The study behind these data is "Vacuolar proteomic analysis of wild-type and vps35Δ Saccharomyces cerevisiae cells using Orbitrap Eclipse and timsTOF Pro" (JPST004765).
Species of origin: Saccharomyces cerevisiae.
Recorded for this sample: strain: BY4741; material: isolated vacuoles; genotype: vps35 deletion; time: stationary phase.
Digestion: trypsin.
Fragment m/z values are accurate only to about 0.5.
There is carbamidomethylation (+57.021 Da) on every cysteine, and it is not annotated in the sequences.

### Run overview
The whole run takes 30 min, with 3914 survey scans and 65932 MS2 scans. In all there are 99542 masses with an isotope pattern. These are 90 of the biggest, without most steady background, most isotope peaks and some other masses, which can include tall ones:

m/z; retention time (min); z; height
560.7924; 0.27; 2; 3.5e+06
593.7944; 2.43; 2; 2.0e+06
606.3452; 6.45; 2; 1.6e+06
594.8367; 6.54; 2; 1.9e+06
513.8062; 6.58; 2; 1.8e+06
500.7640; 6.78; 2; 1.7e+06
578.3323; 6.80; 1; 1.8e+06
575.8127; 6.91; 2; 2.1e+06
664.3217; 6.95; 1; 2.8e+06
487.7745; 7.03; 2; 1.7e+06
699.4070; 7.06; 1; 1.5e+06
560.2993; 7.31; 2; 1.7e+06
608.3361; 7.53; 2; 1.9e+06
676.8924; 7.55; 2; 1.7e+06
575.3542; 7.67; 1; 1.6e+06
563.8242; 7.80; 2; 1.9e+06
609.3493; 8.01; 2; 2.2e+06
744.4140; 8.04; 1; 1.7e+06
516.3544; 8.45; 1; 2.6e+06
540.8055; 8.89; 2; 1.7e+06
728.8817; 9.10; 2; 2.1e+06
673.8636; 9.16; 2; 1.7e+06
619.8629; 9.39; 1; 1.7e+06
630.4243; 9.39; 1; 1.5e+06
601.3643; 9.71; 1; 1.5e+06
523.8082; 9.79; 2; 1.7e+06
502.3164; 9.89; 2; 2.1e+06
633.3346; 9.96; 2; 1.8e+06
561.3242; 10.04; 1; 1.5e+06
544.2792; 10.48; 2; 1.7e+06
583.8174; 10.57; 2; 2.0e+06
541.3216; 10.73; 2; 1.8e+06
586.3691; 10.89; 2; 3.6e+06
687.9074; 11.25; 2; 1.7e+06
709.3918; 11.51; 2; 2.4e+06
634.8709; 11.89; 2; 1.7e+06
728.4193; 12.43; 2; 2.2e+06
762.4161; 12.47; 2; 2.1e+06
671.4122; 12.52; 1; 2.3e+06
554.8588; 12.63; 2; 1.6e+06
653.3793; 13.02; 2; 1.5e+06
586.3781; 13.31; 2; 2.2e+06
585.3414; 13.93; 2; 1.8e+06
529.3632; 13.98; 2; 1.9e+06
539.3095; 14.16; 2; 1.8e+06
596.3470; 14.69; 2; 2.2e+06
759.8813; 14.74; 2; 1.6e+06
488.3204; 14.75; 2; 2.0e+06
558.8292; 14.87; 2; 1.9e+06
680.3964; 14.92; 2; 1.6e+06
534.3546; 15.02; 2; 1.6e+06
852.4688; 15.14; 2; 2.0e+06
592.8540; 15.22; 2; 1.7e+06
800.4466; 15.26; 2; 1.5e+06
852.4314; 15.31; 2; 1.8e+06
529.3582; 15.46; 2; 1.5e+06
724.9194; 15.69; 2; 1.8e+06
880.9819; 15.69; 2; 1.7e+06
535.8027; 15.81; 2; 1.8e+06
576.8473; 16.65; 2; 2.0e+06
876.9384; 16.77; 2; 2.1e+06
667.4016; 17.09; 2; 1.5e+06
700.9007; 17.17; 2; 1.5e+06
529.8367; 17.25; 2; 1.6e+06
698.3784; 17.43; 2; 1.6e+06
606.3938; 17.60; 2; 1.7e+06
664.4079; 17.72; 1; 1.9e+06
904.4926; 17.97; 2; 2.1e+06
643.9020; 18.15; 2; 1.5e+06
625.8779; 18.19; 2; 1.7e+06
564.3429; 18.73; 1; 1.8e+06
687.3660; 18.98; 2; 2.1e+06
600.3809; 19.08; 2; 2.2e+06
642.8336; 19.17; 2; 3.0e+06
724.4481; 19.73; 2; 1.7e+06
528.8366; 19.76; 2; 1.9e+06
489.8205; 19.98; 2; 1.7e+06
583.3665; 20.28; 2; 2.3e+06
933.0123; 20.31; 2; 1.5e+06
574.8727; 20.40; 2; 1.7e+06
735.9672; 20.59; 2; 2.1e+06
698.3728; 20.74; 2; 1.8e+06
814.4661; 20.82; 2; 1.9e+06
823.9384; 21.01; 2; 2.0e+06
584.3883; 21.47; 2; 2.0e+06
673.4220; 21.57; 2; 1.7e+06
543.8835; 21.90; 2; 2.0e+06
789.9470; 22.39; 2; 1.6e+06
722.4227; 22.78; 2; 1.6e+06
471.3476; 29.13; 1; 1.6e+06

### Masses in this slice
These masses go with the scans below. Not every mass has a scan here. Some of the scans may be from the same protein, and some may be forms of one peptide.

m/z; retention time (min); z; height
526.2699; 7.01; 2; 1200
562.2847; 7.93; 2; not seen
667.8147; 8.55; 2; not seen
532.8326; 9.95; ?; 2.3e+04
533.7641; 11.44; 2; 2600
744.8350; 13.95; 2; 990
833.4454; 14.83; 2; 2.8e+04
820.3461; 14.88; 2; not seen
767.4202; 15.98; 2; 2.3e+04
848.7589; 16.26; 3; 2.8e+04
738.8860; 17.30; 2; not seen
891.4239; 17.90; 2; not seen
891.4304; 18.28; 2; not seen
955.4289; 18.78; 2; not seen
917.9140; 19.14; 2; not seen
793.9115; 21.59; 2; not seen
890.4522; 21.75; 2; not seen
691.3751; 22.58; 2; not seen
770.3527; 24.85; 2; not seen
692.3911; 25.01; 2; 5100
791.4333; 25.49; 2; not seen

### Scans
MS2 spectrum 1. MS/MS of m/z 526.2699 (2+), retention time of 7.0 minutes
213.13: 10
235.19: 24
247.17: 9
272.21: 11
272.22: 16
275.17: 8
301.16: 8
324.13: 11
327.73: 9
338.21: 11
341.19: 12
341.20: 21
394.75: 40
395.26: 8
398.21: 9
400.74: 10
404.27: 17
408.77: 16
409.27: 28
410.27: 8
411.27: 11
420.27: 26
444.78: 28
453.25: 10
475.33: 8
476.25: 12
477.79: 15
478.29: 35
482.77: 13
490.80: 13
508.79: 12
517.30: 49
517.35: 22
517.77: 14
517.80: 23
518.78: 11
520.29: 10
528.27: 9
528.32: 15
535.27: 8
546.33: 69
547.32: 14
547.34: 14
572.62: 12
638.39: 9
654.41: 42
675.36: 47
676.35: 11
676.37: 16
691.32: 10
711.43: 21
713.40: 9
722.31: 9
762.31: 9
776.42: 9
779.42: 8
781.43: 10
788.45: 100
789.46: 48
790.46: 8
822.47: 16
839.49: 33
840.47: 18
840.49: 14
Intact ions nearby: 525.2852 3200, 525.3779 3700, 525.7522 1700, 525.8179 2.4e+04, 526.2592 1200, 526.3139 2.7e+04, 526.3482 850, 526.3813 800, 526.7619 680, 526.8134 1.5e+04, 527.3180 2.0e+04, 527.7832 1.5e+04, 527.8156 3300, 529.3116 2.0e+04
Fragment matches:
404.27 → y3 +QTR
654.41 → y5 +HL
327.73 → y5²⁺
711.43 → y6 +G
839.49 → y7 +Q
420.27 → y7²⁺
477.79 → y8²⁺ +D
213.13 → b2 +PD
341.20 → b3 +Q
398.21 → b4 +G
535.27 → b5 +H
776.42 → b7 +LQ
822.47 → y7-NH3
324.13 → b3-NH3
840.47 → y7 isotope
Rank 1: PDQGHLQTR (prob. 0.90)
Protein: Clathrin heavy chain (CHC1, P22137)

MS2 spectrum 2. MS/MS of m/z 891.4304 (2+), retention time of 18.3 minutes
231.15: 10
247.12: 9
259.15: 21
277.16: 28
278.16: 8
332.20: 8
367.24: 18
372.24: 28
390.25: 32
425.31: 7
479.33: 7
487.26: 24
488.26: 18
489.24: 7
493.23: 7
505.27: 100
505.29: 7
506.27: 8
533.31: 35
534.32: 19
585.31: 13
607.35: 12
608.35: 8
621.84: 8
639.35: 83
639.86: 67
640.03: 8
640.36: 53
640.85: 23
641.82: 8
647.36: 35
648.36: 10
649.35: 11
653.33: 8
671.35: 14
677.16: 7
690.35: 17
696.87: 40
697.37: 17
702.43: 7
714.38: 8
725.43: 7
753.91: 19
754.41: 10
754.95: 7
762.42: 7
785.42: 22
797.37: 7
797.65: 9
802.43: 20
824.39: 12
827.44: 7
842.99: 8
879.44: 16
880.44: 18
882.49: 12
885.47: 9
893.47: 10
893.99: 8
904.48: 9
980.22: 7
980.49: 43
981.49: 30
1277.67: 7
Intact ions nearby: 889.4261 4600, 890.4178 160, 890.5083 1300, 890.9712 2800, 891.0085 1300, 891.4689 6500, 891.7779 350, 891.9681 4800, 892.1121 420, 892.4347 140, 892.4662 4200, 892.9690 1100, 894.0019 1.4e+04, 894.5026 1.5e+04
Fragment matches:
533.31 → y5
647.36 → y6 +N
879.44 → y8 +TM
980.49 → y9 +T
1277.67 → y12 +PSI
639.35 → y12²⁺
696.87 → y13²⁺ +D
277.16 → b2 +EF
390.25 → b3 +I
505.27 → b4 +D
802.43 → b7 +PSI
259.15 → b2-H2O
372.24 → b3-H2O
487.26 → b4-H2O
585.31 → b5-NH3
671.35 → b6-H2O
785.42 → b7-NH3
885.47 → b8-H2O
882.49 → parent-H2O²⁺
648.36 → y6 isotope
981.49 → y9 isotope
Rank 1: EFIDPSITTMNPAM[Oxidation]AK (prob. 0.90)
Protein: Lysophosphatidic acid:oleoyl-CoA acyltransferase 1 (LOA1, Q06508)

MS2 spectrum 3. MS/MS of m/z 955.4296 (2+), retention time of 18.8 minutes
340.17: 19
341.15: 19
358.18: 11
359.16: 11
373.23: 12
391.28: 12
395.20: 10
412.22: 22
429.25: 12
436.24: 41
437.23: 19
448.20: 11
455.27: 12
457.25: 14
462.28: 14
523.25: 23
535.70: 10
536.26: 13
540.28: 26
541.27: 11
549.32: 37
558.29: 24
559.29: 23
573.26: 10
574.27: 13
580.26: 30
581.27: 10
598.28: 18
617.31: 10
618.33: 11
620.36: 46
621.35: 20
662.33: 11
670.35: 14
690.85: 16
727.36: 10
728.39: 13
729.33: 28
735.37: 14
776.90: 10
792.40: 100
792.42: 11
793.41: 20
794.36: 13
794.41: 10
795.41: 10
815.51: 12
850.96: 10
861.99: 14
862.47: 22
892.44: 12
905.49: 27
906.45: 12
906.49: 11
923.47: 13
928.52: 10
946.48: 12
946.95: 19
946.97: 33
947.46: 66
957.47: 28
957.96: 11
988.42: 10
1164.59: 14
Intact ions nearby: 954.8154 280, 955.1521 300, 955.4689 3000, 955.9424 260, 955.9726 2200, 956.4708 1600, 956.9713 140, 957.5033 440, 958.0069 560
Fragment matches:
436.24 → y3 +NM[Oxidation]R
549.32 → y4 +L
620.36 → y5 +A
735.37 → y6 +D
792.40 → y7 +G
905.49 → y8 +I
1164.59 → y10 +CV
727.36 → y13²⁺ +TGM
776.90 → y14²⁺ +V
358.18 → b3 +QND
457.25 → b4 +V
558.29 → b5 +T
340.17 → b3-H2O
341.15 → b3-NH3
540.28 → b5-H2O
598.28 → b6-NH3
728.39 → b7-H2O
729.33 → b7-NH3
988.42 → b9-NH3
429.25 → a4
946.48 → parent-H2O²⁺
621.35 → y5 isotope
Rank 1: QNDVTGMCVIGDALNM[Oxidation]R (prob. 0.99)
Protein: Squalene epoxidase ERG1 (ERG1, P32476)

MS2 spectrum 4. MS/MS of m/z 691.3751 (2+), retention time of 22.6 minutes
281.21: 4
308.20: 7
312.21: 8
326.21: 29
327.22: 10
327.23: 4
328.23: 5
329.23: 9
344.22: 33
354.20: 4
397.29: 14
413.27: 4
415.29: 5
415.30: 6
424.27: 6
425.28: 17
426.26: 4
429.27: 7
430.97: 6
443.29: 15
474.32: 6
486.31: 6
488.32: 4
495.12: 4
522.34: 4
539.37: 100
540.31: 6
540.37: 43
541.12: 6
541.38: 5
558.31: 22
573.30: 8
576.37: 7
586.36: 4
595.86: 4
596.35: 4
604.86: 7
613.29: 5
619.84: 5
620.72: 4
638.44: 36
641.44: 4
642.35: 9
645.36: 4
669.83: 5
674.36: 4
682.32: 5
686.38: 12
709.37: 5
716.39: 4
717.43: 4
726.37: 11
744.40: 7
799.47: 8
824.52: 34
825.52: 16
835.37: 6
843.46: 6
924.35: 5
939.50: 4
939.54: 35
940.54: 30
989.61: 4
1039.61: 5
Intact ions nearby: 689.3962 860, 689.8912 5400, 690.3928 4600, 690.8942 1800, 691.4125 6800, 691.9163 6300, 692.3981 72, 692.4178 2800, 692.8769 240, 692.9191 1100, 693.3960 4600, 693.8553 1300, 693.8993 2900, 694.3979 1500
Fragment matches:
329.23 → y3 +GPR
539.37 → y5 +PI
638.44 → y6 +V
824.52 → y7 +W
939.54 → y8 +D
576.37 → y10²⁺ +LV
344.22 → b3 +ETL
443.29 → b4 +V
558.31 → b5 +D
744.40 → b6 +W
843.46 → b7 +V
940.54 → b8 +P
312.21 → y3-NH3
424.27 → y4-H2O
522.34 → y5-NH3
326.21 → b3-H2O
726.37 → b6-H2O
415.30 → a4
716.39 → a6
425.28 → b4-H2O or y4-NH3
825.52 → y7 isotope
Rank 1: ETLVDWVPIGPR (prob. 0.99)
Protein: Vesicular-fusion protein SEC18 (SEC18, P18759)

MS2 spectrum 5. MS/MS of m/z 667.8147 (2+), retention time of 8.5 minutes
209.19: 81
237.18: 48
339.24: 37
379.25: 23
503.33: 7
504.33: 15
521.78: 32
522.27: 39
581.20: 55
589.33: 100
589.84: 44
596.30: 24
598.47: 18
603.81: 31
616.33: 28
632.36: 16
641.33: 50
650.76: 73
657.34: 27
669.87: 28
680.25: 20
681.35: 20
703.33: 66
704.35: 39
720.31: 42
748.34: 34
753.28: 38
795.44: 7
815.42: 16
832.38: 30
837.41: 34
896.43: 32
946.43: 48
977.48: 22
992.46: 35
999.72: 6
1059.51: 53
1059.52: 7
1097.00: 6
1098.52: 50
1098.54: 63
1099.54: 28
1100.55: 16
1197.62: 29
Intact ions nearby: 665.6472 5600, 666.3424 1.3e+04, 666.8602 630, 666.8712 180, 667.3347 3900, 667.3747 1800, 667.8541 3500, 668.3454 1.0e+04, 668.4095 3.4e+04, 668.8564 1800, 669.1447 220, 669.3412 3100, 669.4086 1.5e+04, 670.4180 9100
Fragment matches:
503.33 → y4
632.36 → y5 +E
795.44 → y6 +Y
896.43 → y7 +T
1098.54 → y9 +DS
1197.62 → y10 +V
237.18 → b2 +HV
703.33 → b6
832.38 → b7 +E
946.43 → b8 +N
1059.51 → b9 +I
522.27 → b5-H2O
209.19 → a2
704.35 → b6 isotope
1099.54 → y9 isotope
Rank 1: HVDSTYENIEK (prob. 0.99)
Protein: Kinesin-like protein CIN8 (CIN8, P27895)

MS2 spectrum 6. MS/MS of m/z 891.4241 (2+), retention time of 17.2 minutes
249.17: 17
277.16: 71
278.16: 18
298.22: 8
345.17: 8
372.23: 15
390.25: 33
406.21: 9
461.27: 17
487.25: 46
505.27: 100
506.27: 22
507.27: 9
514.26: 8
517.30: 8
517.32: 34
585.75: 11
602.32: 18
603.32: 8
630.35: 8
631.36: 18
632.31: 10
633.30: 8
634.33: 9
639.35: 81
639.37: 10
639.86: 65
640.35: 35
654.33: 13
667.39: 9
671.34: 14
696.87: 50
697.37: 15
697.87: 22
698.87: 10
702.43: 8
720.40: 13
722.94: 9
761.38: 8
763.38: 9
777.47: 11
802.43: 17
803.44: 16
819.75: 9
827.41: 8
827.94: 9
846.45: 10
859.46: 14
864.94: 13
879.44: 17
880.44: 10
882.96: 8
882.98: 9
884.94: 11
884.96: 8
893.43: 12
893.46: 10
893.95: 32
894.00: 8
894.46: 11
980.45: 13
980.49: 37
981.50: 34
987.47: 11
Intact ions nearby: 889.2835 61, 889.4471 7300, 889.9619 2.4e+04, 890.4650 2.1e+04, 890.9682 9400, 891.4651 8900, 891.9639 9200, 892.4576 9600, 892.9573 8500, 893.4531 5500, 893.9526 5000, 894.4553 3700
Same precursor as scan 2. A modification may sit on another residue here, which would move the fragments between the two sites. Shared peaks include scan 2's b2, b3, b4, b7, y8, y9, y12²⁺ and y13²⁺.
Fragment matches:
517.32 → y5
631.36 → y6 +N
879.44 → y8 +TM[Oxidation]
980.49 → y9 +T
639.35 → y12²⁺ +PSI
696.87 → y13²⁺ +D
277.16 → b2 +EF
390.25 → b3 +I
505.27 → b4 +D
602.32 → b5 +P
802.43 → b7 +SI
761.38 → y7-NH3
372.23 → b3-H2O
487.25 → b4-H2O
671.34 → b6-H2O
249.17 → a2
506.27 → b4 isotope
603.32 → b5 isotope
632.31 → y6 isotope
880.44 → y8 isotope
Rank 1: EFIDPSITTM[Oxidation]NPAMAK (prob. 0.98)
Protein: Lysophosphatidic acid:oleoyl-CoA acyltransferase 1 (LOA1, Q06508)

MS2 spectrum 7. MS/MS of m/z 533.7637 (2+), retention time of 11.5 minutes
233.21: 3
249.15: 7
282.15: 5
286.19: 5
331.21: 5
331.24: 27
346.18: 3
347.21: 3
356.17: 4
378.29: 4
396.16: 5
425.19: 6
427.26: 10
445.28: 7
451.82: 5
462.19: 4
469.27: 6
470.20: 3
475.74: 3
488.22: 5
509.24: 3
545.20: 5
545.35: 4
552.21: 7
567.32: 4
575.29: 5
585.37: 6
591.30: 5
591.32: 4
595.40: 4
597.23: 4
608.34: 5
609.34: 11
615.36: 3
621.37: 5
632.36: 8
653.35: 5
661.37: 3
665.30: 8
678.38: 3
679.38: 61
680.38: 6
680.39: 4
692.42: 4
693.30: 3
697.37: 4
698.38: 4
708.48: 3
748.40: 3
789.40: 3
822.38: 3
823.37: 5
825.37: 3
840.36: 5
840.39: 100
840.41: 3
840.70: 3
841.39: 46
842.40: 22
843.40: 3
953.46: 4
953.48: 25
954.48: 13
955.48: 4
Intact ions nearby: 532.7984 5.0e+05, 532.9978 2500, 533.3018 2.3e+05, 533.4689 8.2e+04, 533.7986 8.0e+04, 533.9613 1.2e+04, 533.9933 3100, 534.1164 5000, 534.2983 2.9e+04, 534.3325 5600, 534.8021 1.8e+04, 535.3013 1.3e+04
Fragment matches:
331.24 → y3 +SPK
609.34 → y5 +YN[Deamidated]
840.39 → y7 +CA
953.48 → y8 +L
621.37 → b5
591.30 → y5-H2O
822.38 → y7-H2O
954.48 → y8 isotope
Rank 1: ILCAYN[Deamidated]SPK (prob. 0.65); alternatively something else (prob. 0.35)
Protein: Squalene epoxidase ERG1 (ERG1, P32476), if the peptide is right

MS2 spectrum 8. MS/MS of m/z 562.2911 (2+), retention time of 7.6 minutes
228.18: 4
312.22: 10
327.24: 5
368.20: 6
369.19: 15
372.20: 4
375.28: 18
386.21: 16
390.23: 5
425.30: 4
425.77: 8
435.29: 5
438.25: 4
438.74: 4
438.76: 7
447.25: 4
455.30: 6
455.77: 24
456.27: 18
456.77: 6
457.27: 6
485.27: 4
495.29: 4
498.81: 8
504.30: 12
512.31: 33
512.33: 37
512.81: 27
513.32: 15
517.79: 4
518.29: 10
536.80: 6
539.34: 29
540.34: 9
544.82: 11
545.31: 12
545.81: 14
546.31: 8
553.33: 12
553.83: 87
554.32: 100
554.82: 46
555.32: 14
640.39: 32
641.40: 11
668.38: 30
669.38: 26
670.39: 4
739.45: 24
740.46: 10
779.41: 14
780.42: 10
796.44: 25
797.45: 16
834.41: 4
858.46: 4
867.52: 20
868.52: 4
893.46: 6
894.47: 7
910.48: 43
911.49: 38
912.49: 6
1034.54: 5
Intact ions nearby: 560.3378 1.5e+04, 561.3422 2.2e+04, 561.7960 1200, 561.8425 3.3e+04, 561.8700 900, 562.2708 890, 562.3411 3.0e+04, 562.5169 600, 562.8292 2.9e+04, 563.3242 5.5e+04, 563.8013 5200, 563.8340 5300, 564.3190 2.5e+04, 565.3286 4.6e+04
Fragment matches:
312.22 → y2 +HR
425.30 → y3 +I
911.49 → y7
456.27 → y7²⁺
512.81 → y8²⁺ +L
327.24 → b3 +VLN
455.30 → b4 +Q
779.41 → y6-H2O
893.46 → y7-H2O
894.47 → y7-NH3
438.25 → b4-NH3
553.33 → parent-H2O²⁺
912.49 → y7 isotope
Rank 1: VLNQEN[Deamidated]IHR (prob. 0.85); alternatively something else (prob. 0.15)
Protein: Clathrin heavy chain (CHC1, P22137)

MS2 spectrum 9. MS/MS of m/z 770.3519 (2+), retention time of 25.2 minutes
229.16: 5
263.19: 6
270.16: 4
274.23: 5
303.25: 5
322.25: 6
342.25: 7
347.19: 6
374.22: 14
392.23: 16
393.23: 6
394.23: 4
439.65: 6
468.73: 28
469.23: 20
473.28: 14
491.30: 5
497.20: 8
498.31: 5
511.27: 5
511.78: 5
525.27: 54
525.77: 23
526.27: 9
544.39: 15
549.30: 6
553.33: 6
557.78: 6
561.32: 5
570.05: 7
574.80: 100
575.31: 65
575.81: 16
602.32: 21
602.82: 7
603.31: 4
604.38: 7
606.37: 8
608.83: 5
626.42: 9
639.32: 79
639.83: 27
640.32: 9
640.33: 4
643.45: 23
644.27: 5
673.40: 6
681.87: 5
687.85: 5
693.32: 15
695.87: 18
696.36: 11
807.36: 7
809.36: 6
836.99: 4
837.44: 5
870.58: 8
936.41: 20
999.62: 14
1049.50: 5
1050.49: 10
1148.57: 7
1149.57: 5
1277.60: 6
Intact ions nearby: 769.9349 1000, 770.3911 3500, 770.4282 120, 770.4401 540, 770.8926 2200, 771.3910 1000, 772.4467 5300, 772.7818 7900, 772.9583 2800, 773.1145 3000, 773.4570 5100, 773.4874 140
Fragment matches:
263.19 → y2 +LM
392.23 → y3 +E
491.30 → y4 +V
604.38 → y5 +L
497.20 → b4
693.32 → b6 +PV
807.36 → b7 +N
936.41 → b8 +E
468.73 → b8²⁺
1049.50 → b9 +L
525.27 → b9²⁺
1148.57 → b10 +V
574.80 → b10²⁺
1277.60 → b11 +E
639.32 → b11²⁺
695.87 → b12²⁺ +L
374.22 → y3-H2O
473.28 → y4-H2O
469.23 → a4
1149.57 → b10 isotope
Rank 1: HDEDPVNELVELM (prob. 0.99)
Protein: Vesicular-fusion protein SEC18 (SEC18, P18759)

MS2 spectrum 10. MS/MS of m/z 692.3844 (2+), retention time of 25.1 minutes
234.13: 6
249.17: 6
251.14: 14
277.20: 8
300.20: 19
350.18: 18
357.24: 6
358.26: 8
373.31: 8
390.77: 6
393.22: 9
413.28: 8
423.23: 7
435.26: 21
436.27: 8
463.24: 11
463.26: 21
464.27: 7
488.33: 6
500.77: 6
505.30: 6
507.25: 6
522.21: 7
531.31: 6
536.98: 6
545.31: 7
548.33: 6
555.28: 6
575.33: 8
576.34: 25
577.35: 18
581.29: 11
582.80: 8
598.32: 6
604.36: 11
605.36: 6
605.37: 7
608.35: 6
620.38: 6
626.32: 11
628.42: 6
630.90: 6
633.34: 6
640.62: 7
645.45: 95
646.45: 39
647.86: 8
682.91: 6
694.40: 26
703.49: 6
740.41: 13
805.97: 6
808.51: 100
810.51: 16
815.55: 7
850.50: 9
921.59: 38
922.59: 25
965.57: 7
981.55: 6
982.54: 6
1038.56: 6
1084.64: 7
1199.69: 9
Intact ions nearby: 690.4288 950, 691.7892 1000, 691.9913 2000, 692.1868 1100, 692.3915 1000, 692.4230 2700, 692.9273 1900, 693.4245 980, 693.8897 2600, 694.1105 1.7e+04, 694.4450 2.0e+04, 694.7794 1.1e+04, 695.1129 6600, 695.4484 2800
Fragment matches:
435.26 → y3 +FIR
645.45 → y5 +PL
808.51 → y6 +Y
921.59 → y7 +L
1084.64 → y8 +Y
1199.69 → y9 +D
300.20 → b3 +IAD
463.26 → b4 +Y
576.34 → b5 +L
531.31 → y4-NH3
628.42 → y5-NH3
436.27 → y3 isotope
464.27 → b4 isotope
646.45 → y5 isotope
922.59 → y7 isotope
Rank 1: IADYLYPLFIR (prob. 0.99)
Protein: Protein SOK2 (SOK2, P53438)

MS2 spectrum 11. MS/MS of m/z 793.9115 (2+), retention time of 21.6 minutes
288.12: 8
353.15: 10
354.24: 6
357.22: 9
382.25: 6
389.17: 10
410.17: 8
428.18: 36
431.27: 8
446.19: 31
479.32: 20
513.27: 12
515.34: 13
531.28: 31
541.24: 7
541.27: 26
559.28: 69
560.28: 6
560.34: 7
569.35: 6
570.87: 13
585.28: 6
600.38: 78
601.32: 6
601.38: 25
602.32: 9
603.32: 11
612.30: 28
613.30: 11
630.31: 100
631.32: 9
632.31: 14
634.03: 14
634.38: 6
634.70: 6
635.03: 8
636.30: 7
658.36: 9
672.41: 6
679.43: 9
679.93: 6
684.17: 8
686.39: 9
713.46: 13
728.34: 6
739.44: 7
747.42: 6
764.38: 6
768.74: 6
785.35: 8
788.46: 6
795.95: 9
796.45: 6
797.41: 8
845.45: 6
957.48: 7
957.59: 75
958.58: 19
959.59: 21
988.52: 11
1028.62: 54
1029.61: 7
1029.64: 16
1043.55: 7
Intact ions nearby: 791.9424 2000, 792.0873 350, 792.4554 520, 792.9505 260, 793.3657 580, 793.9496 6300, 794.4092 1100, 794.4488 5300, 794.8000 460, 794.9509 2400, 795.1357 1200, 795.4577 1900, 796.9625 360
Fragment matches:
600.38 → y5
713.46 → y6 +L
957.59 → y8 +PF
479.32 → y8²⁺
1028.62 → y9 +A
288.12 → b3 +DN[Deamidated]G
389.17 → b4 +T
446.19 → b5 +G
559.28 → b6 +I
630.31 → b7 +A
428.18 → b5-H2O
541.27 → b6-H2O
612.30 → b7-H2O
531.28 → a6
560.28 → b6 isotope
601.32 → y5 isotope
631.32 → b7 isotope
958.58 → y8 isotope
1029.61 → y9 isotope
Rank 1: DN[Deamidated]GTGIAPFLPNTIR (prob. 0.85); alternatively something else (prob. 0.15)
Protein: Lysophosphatidic acid:oleoyl-CoA acyltransferase 1 (LOA1, Q06508)

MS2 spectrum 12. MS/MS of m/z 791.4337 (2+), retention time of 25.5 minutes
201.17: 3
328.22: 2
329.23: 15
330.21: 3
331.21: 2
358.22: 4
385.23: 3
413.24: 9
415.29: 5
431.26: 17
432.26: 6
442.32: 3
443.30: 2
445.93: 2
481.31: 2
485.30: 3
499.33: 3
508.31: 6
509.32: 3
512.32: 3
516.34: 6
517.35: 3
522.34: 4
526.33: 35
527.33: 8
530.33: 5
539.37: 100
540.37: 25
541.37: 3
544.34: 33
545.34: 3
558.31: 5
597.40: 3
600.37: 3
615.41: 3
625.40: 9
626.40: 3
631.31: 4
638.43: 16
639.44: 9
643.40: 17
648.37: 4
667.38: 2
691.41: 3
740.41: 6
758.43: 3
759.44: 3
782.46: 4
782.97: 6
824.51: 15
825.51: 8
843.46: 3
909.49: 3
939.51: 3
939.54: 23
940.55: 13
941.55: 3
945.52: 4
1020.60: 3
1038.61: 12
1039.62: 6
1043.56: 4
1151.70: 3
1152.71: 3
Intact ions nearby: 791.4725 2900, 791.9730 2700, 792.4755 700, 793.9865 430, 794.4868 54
Compared with scan 4, this peptide measures about 200.12 Da heavier. Shared peaks include that scan's y3, y5, y6, y7 and y8. Moved by the same mass: scan 4's b3 to 544.34 (b5 here), b4 to 643.40 (b6 here), b5 to 758.43 (b7 here), b7 to 1043.56 (b9 here).
Fragment matches:
329.23 → y3 +GPR
442.32 → y4 +I
539.37 → y5 +P
638.43 → y6 +V
824.51 → y7 +W
939.54 → y8 +D
1038.61 → y9 +V
1151.70 → y10 +L
691.41 → y12²⁺ +ET
201.17 → b2 +SL
330.21 → b3 +E
431.26 → b4 +T
544.34 → b5 +L
643.40 → b6 +V
758.43 → b7 +D
1043.56 → b9 +WV
522.34 → y5-NH3
1020.60 → y9-H2O
413.24 → b4-H2O
526.33 → b5-H2O
625.40 → b6-H2O
740.41 → b7-H2O
516.34 → a5
615.41 → a6
782.46 → parent-H2O²⁺
432.26 → b4 isotope
527.33 → b5-H2O isotope
540.37 → y5 isotope
545.34 → b5 isotope
639.44 → y6 isotope
825.51 → y7 isotope
940.55 → y8 isotope
1039.62 → y9 isotope
Rank 1: SLETLVDWVPIGPR (prob. 0.99)
Protein: Vesicular-fusion protein SEC18 (SEC18, P18759)

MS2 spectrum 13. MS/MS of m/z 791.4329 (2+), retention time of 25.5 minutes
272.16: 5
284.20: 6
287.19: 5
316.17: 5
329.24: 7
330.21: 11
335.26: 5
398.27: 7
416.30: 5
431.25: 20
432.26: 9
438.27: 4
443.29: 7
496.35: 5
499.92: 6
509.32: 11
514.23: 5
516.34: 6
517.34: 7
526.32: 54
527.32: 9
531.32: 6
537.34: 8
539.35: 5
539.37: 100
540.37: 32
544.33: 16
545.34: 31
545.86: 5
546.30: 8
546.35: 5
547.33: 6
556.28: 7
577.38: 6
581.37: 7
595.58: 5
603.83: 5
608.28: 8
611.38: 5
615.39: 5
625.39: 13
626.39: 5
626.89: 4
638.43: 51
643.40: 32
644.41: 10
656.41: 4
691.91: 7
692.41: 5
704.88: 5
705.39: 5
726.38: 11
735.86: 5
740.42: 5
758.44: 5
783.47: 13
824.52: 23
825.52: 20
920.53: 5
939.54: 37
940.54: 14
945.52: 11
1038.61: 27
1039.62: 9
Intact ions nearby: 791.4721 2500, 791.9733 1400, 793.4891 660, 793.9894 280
The same precursor as scan 12 and at about the same time. Recurring here: scan 12's b6, b7, y3, y5, y6, y7, y8 and y9.
Fragment matches:
272.16 → y2 +PR
329.24 → y3 +G
539.37 → y5 +PI
638.43 → y6 +V
824.52 → y7 +W
939.54 → y8 +D
1038.61 → y9 +V
626.89 → y11²⁺ +TL
330.21 → b3 +SLE
431.25 → b4 +T
544.33 → b5 +L
643.40 → b6 +V
758.44 → b7 +D
526.32 → b5-H2O
625.39 → b6-H2O
740.42 → b7-H2O
516.34 → a5
615.39 → a6
527.32 → b5-H2O isotope
540.37 → y5 isotope
644.41 → b6 isotope
940.54 → y8 isotope
1039.62 → y9 isotope
Rank 1: SLETLVDWVPIGPR (prob. 0.99)
Protein: Vesicular-fusion protein SEC18 (SEC18, P18759)

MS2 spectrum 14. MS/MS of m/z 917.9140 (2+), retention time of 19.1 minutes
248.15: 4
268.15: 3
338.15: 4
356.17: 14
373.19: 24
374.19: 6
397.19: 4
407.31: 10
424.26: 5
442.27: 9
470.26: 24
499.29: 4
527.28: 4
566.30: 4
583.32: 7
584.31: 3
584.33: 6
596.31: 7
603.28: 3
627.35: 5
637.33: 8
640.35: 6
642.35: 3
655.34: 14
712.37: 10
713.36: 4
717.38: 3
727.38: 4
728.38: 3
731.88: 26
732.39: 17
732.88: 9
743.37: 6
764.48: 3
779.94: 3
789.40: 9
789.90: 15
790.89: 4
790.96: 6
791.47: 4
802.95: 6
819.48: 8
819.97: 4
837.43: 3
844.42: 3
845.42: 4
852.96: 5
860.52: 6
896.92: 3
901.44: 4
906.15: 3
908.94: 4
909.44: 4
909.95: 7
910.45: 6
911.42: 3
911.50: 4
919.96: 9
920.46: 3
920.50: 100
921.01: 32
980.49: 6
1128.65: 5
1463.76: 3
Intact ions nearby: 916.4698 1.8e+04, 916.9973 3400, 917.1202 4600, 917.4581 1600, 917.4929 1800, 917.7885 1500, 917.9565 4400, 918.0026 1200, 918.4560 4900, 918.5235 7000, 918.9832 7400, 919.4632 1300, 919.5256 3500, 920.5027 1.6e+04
Fragment matches:
424.26 → y3 +NYK
596.31 → y5 +GD
743.37 → y6 +F
844.42 → y7 +T
731.88 → y13²⁺
789.40 → y14²⁺ +D
373.19 → b3 +WAD
470.26 → b4 +P
583.32 → b5 +I
640.35 → b6 +G
727.38 → b7 +S
407.31 → y3-NH3
356.17 → b3-NH3
566.30 → b5-NH3
442.27 → a4
908.94 → parent-H2O²⁺
374.19 → b3 isotope
584.31 → b5 isotope
Rank 1: WADPIGSTYTFGDNYK (prob. 0.99)
Protein: Apoptosis-inducing factor 1 (AIF1, P52923)

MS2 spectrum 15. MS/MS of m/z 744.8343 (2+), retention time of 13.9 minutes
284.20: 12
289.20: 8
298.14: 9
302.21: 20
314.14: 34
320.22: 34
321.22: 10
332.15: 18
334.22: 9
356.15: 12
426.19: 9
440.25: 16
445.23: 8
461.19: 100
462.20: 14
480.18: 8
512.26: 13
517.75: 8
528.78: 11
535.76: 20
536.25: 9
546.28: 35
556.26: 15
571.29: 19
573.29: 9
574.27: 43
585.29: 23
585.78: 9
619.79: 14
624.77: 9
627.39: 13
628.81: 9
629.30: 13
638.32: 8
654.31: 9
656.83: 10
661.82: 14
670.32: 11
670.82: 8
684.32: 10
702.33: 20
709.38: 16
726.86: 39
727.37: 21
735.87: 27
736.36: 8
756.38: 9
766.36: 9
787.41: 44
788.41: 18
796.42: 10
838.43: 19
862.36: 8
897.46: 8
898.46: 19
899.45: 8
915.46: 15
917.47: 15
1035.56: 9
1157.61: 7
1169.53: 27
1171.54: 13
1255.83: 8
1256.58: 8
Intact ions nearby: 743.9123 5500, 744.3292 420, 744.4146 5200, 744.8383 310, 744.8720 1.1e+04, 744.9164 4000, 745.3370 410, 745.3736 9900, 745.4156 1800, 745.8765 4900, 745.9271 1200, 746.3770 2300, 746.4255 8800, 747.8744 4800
Fragment matches:
332.15 → y3 +QGK
461.19 → y4 +E
1169.53 → y10
585.29 → y10²⁺
320.22 → b3 +VYG
897.46 → b8
1157.61 → b10 +ME
314.14 → y3-H2O
574.27 → y5-H2O
302.21 → b3-H2O
766.36 → b7-H2O
512.26 → a5
735.87 → parent-H2O²⁺
462.20 → y4 isotope
Rank 1: VYGYGEDLMEQGK (prob. 0.85); alternatively something else (prob. 0.15)
Protein: Conserved protein (SCY_5790, A6ZWW3)

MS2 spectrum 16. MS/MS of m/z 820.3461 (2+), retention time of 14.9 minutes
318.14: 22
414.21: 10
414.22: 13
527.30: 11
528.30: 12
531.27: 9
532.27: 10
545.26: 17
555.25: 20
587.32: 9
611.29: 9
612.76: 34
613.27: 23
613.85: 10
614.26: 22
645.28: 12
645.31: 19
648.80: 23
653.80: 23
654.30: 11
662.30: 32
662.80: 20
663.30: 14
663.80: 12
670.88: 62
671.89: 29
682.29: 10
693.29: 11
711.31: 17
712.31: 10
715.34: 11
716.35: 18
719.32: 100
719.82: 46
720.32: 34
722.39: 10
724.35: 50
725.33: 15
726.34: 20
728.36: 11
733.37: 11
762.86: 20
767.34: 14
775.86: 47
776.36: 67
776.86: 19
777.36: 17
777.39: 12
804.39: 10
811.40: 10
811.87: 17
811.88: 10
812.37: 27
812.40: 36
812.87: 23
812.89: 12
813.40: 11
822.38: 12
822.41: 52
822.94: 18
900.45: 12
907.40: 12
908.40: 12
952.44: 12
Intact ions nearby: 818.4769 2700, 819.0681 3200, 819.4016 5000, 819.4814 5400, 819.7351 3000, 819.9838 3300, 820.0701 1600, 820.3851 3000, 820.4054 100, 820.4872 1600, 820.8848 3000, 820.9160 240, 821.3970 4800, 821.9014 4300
Fragment matches:
733.37 → y7
645.31 → b5
776.36 → b6 +M
907.40 → b7 +M
612.76 → b10²⁺ +SDD
662.30 → b11²⁺ +V
719.32 → b12²⁺ +N
775.86 → b13²⁺ +L
531.27 → b4 or y5
811.40 → parent-H2O²⁺
Rank 1: MRENNMMSDDVNLA (prob. 0.99)
Protein: Vesicular-fusion protein SEC18 (SEC18, P18759)

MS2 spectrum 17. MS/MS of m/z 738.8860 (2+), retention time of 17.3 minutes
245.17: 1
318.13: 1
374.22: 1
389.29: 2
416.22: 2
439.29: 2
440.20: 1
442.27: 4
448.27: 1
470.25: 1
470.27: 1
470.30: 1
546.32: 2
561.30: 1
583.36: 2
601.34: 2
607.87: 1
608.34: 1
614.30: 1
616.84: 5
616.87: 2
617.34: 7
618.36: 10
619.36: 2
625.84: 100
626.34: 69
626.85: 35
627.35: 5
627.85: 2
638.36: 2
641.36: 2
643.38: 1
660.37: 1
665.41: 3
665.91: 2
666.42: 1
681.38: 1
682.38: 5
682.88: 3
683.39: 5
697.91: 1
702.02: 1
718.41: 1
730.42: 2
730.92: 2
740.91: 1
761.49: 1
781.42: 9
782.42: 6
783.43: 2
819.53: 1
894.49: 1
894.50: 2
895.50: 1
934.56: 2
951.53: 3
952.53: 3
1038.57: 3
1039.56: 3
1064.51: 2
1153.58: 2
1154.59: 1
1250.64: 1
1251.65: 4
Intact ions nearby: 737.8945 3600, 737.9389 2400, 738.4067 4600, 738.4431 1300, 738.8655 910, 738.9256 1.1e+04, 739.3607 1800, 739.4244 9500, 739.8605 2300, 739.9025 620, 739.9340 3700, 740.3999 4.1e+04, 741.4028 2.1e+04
Fragment matches:
389.29 → y3 +TLR
618.36 → y5 +ND
781.42 → y6 +Y
951.53 → y8 +GL
1038.57 → y9 +S
1153.58 → y10 +D
625.84 → y11²⁺ +P
682.38 → y12²⁺ +L
616.84 → y11-H2O²⁺
619.36 → y5 isotope
782.42 → y6 isotope
1154.59 → y10 isotope
Rank 1: LLPDSGLYNDTLR (prob. 0.99)
Protein: Apoptosis-inducing factor 1 (AIF1, P52923)

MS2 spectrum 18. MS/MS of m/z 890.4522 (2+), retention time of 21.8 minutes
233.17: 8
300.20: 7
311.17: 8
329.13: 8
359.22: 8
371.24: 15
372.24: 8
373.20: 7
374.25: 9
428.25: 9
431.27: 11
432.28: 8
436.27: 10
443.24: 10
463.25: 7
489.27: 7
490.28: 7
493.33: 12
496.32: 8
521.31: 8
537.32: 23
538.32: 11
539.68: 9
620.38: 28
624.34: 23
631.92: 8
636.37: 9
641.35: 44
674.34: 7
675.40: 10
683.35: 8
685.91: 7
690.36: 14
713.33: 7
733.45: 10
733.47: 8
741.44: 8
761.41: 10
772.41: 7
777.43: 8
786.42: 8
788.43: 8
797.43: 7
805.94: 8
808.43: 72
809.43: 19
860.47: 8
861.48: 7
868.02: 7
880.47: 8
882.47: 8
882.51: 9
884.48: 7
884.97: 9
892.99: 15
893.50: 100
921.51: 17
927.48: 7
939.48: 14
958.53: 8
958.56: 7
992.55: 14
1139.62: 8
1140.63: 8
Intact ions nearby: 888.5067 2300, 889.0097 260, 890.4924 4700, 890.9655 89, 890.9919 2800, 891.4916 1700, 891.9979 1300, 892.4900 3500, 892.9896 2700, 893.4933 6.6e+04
Fragment matches:
436.27 → y3 +NFR
537.32 → y4 +T
636.37 → y5 +V
808.43 → y7 +GD
921.51 → y8 +I
992.55 → y9 +A
1139.62 → y10 +F
300.20 → b3 +AVE
371.24 → b4 +A
428.25 → b5 +G
641.35 → b7 +NV
788.43 → b8 +F
733.45 → y6-H2O
624.34 → b7-NH3
538.32 → y4 isotope
809.43 → y7 isotope
Rank 1: AVEAGNVFAIGDVTNFR (prob. 0.99)
Protein: Apoptosis-inducing factor 1 (AIF1, P52923)

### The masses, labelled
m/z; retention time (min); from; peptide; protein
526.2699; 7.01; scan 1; PDQGHLQTR; CHC1
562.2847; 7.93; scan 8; VLNQEN[Deamidated]IHR; CHC1
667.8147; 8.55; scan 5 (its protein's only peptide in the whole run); HVDSTYENIEK; CIN8 (rests on one peptide)
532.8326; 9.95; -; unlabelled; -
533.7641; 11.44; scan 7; ILCAYN[Deamidated]SPK (uncertain); ERG1, if the peptide is right
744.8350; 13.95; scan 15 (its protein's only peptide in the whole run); VYGYGEDLMEQGK; Conserved protein (A6ZWW3) (rests on one peptide)
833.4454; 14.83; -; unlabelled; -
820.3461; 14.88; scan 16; MRENNMMSDDVNLA; SEC18
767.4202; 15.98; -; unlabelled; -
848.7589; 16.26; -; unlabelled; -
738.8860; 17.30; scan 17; LLPDSGLYNDTLR; AIF1
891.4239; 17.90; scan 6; EFIDPSITTM[Oxidation]NPAMAK; LOA1
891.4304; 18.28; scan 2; EFIDPSITTMNPAM[Oxidation]AK; LOA1
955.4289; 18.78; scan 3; QNDVTGMCVIGDALNM[Oxidation]R; ERG1
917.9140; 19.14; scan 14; WADPIGSTYTFGDNYK; AIF1
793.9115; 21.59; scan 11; DN[Deamidated]GTGIAPFLPNTIR; LOA1
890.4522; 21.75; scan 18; AVEAGNVFAIGDVTNFR; AIF1
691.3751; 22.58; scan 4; ETLVDWVPIGPR; SEC18
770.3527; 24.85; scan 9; HDEDPVNELVELM; SEC18
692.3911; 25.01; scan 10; IADYLYPLFIR; SOK2
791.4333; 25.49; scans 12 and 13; SLETLVDWVPIGPR; SEC18

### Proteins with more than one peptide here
- Scans 1 and 8: 2 peptides of Clathrin heavy chain (CHC1, P22137). These scans cover residues 581-589 and 965-973 of its 1653 residues.
- Scans 2, 6 and 11: 2 peptides of Lysophosphatidic acid:oleoyl-CoA acyltransferase 1 (LOA1, Q06508). These scans cover residues 9-23 and 191-206 of its 300 residues.
- Scans 4, 9, 12, 13 and 16: 4 peptides of Vesicular-fusion protein SEC18 (SEC18, P18759). These scans cover residues 435-448, 625-638 and 742-754 of its 758 residues.
- Scans 14, 17 and 18: 3 peptides of Apoptosis-inducing factor 1 (AIF1, P52923). These scans cover residues 109-124, 180-192 and 272-288 of its 378 residues.